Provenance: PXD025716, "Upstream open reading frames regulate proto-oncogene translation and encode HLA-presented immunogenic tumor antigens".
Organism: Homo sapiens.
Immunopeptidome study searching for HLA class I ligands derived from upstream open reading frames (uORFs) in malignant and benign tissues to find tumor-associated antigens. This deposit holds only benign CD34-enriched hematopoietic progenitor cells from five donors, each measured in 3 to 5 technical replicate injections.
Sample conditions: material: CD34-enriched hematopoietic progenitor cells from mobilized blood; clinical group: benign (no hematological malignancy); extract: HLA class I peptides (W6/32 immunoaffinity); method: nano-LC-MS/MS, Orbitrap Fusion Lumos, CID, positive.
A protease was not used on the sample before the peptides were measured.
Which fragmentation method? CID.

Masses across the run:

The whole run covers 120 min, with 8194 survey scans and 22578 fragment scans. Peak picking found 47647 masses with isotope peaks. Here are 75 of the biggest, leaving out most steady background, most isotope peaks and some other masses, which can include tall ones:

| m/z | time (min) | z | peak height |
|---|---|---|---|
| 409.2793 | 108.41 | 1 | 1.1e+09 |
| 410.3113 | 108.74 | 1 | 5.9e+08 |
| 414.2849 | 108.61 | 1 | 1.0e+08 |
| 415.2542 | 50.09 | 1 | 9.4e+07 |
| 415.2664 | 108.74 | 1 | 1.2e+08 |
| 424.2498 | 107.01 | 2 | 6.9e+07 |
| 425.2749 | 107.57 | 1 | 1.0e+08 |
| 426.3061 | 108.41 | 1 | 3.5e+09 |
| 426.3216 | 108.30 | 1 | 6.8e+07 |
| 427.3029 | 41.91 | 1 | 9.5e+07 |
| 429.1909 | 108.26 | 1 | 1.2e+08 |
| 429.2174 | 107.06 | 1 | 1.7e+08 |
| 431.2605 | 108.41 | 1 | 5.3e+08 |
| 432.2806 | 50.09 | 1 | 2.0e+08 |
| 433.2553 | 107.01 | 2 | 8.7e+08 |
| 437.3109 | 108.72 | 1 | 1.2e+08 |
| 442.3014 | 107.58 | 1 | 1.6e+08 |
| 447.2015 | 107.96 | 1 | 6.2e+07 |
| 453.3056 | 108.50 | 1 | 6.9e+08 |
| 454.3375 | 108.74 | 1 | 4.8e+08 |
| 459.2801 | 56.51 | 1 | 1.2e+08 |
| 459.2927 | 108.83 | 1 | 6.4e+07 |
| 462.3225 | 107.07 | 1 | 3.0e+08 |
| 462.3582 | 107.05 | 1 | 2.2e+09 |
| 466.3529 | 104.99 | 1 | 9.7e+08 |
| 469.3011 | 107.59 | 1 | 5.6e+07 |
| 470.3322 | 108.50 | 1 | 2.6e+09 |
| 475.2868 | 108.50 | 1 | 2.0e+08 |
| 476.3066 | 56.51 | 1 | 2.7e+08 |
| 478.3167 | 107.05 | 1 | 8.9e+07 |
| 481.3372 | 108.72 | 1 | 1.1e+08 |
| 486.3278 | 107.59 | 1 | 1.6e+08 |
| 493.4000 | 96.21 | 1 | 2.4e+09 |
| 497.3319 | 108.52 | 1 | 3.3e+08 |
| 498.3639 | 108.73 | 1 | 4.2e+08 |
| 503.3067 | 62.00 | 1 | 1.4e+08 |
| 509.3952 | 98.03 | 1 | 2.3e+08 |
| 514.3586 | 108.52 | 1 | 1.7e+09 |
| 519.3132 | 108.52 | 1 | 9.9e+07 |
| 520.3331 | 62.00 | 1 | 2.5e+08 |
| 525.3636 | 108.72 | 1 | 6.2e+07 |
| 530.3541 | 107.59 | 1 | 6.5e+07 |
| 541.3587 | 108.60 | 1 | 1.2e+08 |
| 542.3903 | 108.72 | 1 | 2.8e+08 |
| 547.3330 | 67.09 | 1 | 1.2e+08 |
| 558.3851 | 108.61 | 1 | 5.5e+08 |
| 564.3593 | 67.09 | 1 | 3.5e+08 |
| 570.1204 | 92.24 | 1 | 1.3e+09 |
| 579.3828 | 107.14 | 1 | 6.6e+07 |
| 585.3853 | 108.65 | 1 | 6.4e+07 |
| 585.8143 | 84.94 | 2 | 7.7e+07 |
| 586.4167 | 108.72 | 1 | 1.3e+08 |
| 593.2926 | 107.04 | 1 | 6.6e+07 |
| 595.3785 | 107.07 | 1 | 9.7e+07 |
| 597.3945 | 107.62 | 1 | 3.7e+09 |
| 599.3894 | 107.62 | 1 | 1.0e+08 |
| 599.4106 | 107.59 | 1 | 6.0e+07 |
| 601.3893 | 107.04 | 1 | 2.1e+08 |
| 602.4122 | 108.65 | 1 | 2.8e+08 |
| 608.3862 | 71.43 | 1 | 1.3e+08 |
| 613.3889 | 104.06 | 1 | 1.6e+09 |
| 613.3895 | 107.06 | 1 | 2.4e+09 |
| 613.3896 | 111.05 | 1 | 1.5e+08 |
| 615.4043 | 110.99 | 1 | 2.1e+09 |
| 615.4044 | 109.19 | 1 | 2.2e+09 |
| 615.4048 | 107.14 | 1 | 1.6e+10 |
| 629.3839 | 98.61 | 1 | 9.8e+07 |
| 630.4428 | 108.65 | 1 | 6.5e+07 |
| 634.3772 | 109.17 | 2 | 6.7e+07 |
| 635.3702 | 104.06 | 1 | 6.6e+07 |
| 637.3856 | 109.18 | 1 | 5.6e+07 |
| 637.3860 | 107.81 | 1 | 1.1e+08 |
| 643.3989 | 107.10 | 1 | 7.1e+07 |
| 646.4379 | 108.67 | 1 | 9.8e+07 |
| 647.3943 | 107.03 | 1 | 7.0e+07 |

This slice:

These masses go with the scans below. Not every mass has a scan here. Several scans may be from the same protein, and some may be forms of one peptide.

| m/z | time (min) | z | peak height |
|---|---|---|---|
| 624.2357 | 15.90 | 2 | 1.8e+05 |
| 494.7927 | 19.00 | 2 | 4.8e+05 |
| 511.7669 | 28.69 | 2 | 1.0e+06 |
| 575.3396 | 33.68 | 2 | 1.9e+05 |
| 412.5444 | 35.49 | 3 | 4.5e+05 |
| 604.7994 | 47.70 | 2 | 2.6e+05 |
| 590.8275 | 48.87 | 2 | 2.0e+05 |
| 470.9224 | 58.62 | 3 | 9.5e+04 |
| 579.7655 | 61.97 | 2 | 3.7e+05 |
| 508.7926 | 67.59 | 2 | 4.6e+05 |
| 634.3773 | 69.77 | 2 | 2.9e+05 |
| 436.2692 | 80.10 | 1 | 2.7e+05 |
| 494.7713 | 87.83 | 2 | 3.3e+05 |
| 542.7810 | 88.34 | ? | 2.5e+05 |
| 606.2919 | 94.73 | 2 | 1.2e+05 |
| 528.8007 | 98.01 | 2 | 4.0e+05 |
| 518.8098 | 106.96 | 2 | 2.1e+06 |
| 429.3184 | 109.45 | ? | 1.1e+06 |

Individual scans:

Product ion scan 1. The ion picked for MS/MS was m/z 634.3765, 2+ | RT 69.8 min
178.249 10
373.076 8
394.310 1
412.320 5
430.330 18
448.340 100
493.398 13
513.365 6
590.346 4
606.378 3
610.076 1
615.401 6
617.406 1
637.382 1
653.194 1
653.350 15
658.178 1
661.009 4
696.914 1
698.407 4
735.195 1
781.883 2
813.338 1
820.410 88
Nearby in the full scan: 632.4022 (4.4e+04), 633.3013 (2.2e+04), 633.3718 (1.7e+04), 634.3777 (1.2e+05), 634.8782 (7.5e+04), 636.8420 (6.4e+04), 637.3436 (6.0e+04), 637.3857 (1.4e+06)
Top candidate: no confident match

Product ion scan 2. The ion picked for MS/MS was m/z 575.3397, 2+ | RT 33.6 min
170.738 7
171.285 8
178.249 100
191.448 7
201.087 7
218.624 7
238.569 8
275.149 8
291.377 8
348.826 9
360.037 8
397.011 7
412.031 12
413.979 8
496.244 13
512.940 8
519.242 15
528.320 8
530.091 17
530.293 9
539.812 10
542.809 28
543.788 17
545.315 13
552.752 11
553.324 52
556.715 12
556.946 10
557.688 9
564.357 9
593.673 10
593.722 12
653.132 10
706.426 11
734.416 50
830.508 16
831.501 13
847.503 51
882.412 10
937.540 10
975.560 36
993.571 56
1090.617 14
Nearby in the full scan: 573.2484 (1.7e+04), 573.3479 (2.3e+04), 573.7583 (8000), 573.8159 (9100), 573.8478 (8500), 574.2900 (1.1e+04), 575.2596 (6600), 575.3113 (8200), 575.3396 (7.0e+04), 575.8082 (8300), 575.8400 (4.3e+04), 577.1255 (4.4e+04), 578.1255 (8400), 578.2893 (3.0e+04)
Top candidate: RYITTVIQR
Match confidence: 0.99
Source protein: Serine/threonine-protein phosphatase 2A regulatory subunit B'' subunit alpha (PPP2R3A, Q06190) (or a close relative)
Labelled peaks: {"a6": 706.426, "b6": 734.416, "y7": 830.508, "b7": 847.503, "b8": 975.560, "y8": 993.571}

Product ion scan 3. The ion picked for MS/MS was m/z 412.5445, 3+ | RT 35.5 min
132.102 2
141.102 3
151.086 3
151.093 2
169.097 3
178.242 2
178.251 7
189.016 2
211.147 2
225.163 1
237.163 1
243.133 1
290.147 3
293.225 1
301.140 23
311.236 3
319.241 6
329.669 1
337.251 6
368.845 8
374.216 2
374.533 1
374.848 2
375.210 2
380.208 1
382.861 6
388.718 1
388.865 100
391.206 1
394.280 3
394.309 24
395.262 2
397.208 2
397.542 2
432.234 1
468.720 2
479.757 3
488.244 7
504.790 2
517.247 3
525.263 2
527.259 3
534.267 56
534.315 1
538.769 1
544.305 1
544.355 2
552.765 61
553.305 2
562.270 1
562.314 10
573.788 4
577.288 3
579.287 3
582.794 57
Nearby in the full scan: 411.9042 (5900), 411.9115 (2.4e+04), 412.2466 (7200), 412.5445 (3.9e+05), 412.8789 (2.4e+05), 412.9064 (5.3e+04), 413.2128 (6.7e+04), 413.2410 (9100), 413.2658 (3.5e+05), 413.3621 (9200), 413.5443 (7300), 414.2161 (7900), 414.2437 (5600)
Top candidate: APYERRAMEL
Match confidence: 0.90
Source protein: Large ribosomal subunit protein eL36 (RPL36, Q9Y3U8)
Labelled peaks: {"y1": 132.102, "a2": 141.102, "b2-H2O": 151.086, "b2": 169.097, "y2-H2O": 243.133, "y9³⁺": 388.865, "b8²⁺": 488.244, "y8-H2O²⁺": 525.263, "y8²⁺": 534.267, "b9²⁺": 552.765, "y9-H2O²⁺": 573.788, "y9²⁺": 582.794}

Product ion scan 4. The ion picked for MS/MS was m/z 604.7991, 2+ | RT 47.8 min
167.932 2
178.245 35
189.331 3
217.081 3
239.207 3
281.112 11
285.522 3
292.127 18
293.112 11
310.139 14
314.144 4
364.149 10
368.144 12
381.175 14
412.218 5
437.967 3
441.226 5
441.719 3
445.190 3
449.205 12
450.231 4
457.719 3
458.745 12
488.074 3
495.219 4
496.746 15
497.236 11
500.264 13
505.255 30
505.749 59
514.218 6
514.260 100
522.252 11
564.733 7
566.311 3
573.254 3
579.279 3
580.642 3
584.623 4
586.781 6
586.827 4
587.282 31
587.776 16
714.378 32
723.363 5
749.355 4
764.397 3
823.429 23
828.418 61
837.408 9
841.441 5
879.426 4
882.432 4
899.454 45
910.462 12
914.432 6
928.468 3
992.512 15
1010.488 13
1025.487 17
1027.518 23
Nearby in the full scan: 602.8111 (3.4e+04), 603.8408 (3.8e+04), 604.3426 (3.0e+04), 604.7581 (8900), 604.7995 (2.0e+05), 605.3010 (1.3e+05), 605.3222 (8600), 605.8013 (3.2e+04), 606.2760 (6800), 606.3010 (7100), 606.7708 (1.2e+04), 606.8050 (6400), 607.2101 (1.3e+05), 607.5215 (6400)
Top candidate: SELDRINAQY
Match confidence: 0.99
Source protein: HAUS augmin-like complex subunit 4 (HAUS4, Q9H6D7)
Labelled peaks: {"b2": 217.081, "y2-H2O": 292.127, "y2-NH3": 293.112, "y2": 310.139, "internal NAQ": 314.144, "y3-NH3": 364.149, "y3": 381.175, "b8-H2O²⁺": 441.226, "b8-NH3²⁺": 441.719, "b4": 445.190, "b8²⁺": 450.231, "y4": 495.219, "b9-H2O²⁺": 505.255, "b9-NH3²⁺": 505.749, "b9²⁺": 514.260, "b6": 714.378, "y6": 764.397, "b7": 828.418, "y7": 879.426, "b8-NH3": 882.432, "b8": 899.454, "y8": 992.512, "b9-NH3": 1010.488, "b9": 1027.518}

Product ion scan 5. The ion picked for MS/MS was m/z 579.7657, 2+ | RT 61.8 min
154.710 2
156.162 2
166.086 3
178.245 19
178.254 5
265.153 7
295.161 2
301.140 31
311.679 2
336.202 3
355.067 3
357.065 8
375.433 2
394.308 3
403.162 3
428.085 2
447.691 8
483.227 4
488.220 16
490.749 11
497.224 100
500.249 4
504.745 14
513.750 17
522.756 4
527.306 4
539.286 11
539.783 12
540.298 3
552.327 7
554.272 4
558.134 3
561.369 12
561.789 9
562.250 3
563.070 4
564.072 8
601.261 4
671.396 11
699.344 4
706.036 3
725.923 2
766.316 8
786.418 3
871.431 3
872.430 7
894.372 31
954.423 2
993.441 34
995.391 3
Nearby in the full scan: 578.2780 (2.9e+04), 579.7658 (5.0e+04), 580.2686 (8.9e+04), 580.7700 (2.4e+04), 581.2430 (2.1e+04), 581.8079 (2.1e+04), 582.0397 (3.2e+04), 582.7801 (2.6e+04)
Top candidate: RFDESMQVF
Match confidence: 0.35
Competing matches: FWYENPGVF, probability 0.25
Labelled peaks, taking the likeliest candidate: {"y1": 166.086, "y2": 265.153, "b7²⁺": 447.691, "b8-H2O²⁺": 488.220, "b8²⁺": 497.224, "b6": 766.316, "b7": 894.372, "b8": 993.441}

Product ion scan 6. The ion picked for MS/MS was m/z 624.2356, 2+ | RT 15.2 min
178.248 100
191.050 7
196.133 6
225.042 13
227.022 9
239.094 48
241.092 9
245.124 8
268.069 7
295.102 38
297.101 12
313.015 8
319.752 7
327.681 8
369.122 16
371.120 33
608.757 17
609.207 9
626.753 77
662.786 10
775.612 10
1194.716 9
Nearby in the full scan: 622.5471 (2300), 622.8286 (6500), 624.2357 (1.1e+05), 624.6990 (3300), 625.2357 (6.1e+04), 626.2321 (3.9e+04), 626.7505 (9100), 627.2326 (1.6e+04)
Top candidate: not identified

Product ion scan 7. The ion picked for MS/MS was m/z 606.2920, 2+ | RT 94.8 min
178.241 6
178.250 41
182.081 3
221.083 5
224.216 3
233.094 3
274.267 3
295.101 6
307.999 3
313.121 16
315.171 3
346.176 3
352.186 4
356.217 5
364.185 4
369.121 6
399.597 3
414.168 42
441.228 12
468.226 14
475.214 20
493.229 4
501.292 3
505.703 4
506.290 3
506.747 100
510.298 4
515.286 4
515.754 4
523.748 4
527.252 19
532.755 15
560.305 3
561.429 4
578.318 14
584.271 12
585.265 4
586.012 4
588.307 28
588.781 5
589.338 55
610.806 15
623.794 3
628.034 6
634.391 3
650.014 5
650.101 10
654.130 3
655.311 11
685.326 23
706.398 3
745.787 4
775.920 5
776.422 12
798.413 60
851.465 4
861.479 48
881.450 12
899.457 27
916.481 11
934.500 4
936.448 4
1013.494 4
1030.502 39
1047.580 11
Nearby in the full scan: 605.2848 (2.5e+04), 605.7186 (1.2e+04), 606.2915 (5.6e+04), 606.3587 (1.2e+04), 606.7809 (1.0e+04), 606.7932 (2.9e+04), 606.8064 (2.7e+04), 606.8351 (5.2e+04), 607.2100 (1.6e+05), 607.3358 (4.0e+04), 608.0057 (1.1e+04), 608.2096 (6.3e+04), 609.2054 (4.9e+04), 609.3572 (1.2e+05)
Top candidate: QEWLQLTMY
Match confidence: 0.99
Source protein: Calpain small subunit 1 (CAPNS1, P04632)
Labelled peaks: {"y1": 182.081, "y2": 313.121, "internal LTM": 346.176, "y3": 414.168, "y4": 527.252, "y5": 655.311, "b5": 685.326, "b6": 798.413, "b7-H2O": 881.450, "b7": 899.457, "b8": 1030.502}

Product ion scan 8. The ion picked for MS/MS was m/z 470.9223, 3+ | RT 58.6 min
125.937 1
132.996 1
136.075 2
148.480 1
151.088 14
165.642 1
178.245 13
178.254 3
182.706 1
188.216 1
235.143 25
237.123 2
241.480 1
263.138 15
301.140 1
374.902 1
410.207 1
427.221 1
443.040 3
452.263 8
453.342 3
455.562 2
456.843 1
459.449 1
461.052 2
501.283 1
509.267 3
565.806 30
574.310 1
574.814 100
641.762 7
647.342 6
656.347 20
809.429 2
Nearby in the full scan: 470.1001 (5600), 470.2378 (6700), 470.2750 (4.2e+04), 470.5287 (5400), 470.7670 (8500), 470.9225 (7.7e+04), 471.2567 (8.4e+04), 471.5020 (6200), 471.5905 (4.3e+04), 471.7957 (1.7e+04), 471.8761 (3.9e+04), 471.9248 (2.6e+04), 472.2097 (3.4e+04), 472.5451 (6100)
Top candidate: VYFVVFPFFFV
Match confidence: 0.90
Source protein: Voltage-dependent R-type calcium channel subunit alpha-1E (CACNA1E, Q15878) (or a close relative)
Labelled peaks: {"imm Y": 136.075, "a2": 235.143, "b2": 263.138, "b3": 410.207, "b4": 509.267, "y5": 656.347}

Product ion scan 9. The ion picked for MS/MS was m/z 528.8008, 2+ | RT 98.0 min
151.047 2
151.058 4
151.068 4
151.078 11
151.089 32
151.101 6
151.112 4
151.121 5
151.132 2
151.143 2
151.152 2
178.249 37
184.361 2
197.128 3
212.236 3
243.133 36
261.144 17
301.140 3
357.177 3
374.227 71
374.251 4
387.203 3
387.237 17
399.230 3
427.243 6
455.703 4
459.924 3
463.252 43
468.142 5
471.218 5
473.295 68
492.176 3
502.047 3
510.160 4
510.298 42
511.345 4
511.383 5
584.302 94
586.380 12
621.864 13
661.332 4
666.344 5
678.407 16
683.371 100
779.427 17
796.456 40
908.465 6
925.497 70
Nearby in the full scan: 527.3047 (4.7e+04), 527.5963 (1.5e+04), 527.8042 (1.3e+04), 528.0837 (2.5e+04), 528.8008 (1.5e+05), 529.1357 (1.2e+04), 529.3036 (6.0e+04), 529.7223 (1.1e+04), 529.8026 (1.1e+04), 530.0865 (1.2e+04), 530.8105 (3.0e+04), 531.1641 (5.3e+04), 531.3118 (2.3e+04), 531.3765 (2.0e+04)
Top candidate: NELNIVLEL
Match confidence: 0.99
Source protein: Serine/threonine-protein kinase Nek6 (NEK6, Q9HC98) (or a close relative)
Labelled peaks: {"y2-H2O": 243.133, "y2": 261.144, "b3": 357.177, "y3": 374.227, "b4": 471.218, "y4": 473.295, "b5": 584.302, "y5": 586.380, "b6-NH3": 666.344, "b6": 683.371, "b7-NH3": 779.427, "b7": 796.456, "b8-NH3": 908.465, "b8": 925.497}

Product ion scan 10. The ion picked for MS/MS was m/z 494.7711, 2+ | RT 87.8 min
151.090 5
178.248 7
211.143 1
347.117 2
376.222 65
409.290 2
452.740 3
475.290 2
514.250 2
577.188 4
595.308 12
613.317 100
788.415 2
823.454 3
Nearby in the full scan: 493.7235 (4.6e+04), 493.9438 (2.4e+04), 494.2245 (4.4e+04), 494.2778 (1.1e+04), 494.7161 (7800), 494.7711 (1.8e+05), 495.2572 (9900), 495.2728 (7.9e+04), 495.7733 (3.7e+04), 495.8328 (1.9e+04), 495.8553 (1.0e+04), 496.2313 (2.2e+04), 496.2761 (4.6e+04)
Top candidate: SLPESVPLF
Match confidence: 0.99
Source protein: C-myc promoter-binding protein (DENND4A, Q7Z401)
Labelled peaks: {"internal LP": 211.143, "y3": 376.222, "y4": 475.290, "b5": 514.250, "b6-H2O": 595.308, "b6": 613.317, "y7": 788.415, "b8": 823.454}

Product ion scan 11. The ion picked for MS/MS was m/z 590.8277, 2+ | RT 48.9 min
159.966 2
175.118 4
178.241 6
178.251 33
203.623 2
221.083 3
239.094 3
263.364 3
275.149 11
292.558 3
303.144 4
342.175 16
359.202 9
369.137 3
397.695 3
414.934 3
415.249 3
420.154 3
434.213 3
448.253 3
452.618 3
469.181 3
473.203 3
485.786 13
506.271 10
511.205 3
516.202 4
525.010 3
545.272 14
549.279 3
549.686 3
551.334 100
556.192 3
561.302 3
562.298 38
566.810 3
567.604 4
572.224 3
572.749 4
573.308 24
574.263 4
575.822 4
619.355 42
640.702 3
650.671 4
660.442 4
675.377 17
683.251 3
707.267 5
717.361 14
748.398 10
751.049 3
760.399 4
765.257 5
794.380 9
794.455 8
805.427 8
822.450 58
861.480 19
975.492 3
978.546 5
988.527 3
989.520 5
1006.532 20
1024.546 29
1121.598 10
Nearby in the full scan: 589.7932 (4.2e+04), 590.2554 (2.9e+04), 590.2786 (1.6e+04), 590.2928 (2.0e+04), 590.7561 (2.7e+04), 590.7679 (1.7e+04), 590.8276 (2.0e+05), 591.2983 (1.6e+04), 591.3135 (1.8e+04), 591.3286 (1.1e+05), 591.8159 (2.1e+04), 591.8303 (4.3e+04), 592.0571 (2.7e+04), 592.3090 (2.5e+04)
Top candidate: RYIEIFPSR
Match confidence: 0.99
Source protein: G-rich sequence factor 1 (GRSF1, Q12849)
Labelled peaks: {"y1": 175.118, "b2-NH3": 303.144, "y3-NH3": 342.175, "y3": 359.202, "b3-H2O": 415.249, "y4": 506.271, "b4-NH3": 545.272, "b4": 562.298, "y5": 619.355, "b5": 675.377, "y6": 748.398, "a6": 794.455, "b6-NH3": 805.427, "b6": 822.450, "y7": 861.480, "b8-H2O": 988.527, "b8": 1006.532, "y8": 1024.546}

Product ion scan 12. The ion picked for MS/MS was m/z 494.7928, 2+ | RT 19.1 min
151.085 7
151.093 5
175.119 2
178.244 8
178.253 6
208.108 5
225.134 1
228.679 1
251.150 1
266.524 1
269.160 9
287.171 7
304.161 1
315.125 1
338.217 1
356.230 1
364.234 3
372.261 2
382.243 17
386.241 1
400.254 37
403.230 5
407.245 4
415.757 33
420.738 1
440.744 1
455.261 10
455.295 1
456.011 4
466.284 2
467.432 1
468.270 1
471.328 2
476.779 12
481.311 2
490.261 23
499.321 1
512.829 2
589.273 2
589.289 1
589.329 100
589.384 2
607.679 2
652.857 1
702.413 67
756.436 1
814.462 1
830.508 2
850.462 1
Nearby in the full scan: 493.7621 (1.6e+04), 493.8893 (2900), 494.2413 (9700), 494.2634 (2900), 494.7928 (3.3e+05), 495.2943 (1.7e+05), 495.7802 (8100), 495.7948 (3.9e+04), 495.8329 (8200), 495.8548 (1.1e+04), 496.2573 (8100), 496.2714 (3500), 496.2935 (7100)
Top candidate: GTKIVSVER
Match confidence: 0.99
Source protein: Caveolae-associated protein 2 (CAVIN2, O95810)
Labelled peaks: {"y1": 175.119, "b3-H2O": 269.160, "b3": 287.171, "y2": 304.161, "a4": 372.261, "b4-H2O": 382.243, "b4": 400.254, "y3": 403.230, "y7-NH3²⁺": 407.245, "y7²⁺": 415.757, "y8²⁺": 466.284, "a5": 471.328, "b5-H2O": 481.311, "y4": 490.261, "b5": 499.321, "y5": 589.329, "y6": 702.413, "b8": 814.462, "y7": 830.508}

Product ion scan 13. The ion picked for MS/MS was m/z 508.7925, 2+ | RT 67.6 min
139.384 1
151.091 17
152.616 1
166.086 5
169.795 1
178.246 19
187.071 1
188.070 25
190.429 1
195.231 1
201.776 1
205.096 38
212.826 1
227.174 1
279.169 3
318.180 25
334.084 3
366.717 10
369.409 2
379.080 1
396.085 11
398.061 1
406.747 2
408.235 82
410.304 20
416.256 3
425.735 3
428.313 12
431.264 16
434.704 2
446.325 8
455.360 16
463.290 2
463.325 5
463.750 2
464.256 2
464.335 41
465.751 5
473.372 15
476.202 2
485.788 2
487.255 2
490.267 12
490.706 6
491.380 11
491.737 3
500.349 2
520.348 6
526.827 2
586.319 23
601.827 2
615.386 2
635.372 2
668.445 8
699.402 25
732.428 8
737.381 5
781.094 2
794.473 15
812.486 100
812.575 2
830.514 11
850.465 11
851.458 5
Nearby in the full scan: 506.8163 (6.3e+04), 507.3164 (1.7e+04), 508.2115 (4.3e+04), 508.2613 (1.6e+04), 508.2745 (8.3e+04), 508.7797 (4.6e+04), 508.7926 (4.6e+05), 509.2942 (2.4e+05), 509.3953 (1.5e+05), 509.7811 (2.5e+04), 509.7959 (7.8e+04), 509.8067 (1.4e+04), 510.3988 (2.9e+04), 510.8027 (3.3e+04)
Top candidate: GESKAILLW
Match confidence: 0.99
Source protein: Glucocorticoid modulatory element-binding protein 1 (GMEB1, Q9Y692)
Labelled peaks: {"b2": 187.071, "y1": 205.096, "y2": 318.180, "b8²⁺": 406.747, "y3": 431.264, "b6": 586.319, "y5": 615.386, "b7": 699.402, "b8-H2O": 794.473, "b8": 812.486, "y7": 830.514}

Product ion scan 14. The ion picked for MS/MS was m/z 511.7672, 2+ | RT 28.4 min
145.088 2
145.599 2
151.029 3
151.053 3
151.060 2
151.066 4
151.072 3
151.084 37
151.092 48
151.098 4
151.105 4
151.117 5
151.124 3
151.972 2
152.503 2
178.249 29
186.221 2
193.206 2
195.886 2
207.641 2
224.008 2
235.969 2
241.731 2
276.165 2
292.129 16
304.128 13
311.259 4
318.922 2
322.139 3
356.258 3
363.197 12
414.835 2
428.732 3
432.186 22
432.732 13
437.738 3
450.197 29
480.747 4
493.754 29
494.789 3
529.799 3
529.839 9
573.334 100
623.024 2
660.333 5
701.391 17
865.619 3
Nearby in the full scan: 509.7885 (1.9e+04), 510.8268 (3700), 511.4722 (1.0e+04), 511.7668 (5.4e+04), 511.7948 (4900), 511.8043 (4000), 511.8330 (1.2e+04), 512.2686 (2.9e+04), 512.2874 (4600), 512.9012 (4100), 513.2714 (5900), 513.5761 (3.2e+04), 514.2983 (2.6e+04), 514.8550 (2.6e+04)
Top candidate: GTYQPLSTR
Match confidence: 0.99
Source protein: WD repeat-containing protein 46 (WDR46, O15213)
Labelled peaks: {"y2": 276.165, "internal YQ": 292.129, "b3-H2O": 304.128, "b3": 322.139, "y3": 363.197, "b4-H2O": 432.186, "y7²⁺": 432.732, "b4": 450.197, "y5": 573.334, "b6": 660.333, "y6": 701.391}

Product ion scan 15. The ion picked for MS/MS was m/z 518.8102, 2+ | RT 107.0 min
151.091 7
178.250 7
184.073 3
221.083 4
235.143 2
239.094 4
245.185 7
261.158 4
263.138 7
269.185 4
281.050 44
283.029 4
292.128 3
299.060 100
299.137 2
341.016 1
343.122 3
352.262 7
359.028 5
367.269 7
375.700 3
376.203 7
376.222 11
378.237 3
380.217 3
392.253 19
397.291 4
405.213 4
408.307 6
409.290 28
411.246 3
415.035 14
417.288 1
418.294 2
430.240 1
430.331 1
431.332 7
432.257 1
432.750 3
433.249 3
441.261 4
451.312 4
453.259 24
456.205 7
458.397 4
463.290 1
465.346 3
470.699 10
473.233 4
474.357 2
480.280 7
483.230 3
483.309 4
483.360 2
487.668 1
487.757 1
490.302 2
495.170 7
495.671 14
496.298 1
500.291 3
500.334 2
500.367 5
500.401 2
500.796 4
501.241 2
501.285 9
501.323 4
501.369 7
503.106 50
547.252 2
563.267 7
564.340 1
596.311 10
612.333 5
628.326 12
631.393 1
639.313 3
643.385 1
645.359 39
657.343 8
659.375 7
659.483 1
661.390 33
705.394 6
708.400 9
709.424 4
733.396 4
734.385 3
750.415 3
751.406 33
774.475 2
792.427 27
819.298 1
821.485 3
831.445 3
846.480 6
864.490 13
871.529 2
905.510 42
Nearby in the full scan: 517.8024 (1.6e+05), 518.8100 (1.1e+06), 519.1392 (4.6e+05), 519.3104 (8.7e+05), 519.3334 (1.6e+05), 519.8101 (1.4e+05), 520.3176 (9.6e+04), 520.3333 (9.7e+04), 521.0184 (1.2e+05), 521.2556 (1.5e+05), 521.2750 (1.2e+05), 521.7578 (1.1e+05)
Top candidate: VYLPTAFLL
Match confidence: 0.90
Source protein: Palmitoyltransferase ZDHHC13 (ZDHHC13, Q8IUH4)
Labelled peaks: {"a2": 235.143, "y2": 245.185, "b2": 263.138, "b3": 376.222, "y3": 392.253, "y4": 463.290, "y5": 564.340, "y6-H2O": 643.385, "b6": 645.359, "y6": 661.390, "y7": 774.475, "b7": 792.427, "b8": 905.510}

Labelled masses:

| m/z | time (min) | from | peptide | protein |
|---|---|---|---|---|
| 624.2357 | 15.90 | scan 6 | no label | - |
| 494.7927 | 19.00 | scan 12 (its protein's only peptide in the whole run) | GTKIVSVER | CAVIN2 (rests on one peptide) |
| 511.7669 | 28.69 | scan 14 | GTYQPLSTR | WDR46 |
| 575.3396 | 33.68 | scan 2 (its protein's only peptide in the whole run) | RYITTVIQR | PPP2R3A (or a close relative) (rests on one peptide) |
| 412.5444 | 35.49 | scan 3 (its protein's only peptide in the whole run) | APYERRAMEL | RPL36 (rests on one peptide) |
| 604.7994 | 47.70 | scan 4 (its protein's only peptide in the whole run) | SELDRINAQY | HAUS4 (rests on one peptide) |
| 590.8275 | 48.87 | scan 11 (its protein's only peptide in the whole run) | RYIEIFPSR | GRSF1 (rests on one peptide) |
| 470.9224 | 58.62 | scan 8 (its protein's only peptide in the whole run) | VYFVVFPFFFV | CACNA1E (or a close relative) (rests on one peptide) |
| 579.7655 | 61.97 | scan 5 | RFDESMQVF (only a guess) | - |
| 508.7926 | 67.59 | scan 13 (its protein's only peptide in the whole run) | GESKAILLW | GMEB1 (rests on one peptide) |
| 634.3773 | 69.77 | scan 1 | no label | - |
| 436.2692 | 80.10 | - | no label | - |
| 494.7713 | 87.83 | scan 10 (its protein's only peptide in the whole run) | SLPESVPLF | DENND4A (rests on one peptide) |
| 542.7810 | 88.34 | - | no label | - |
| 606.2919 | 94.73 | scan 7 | QEWLQLTMY | CAPNS1 |
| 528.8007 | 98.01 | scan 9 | NELNIVLEL | NEK6 (or a close relative) |
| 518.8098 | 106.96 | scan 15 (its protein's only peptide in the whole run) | VYLPTAFLL | ZDHHC13 (rests on one peptide) |
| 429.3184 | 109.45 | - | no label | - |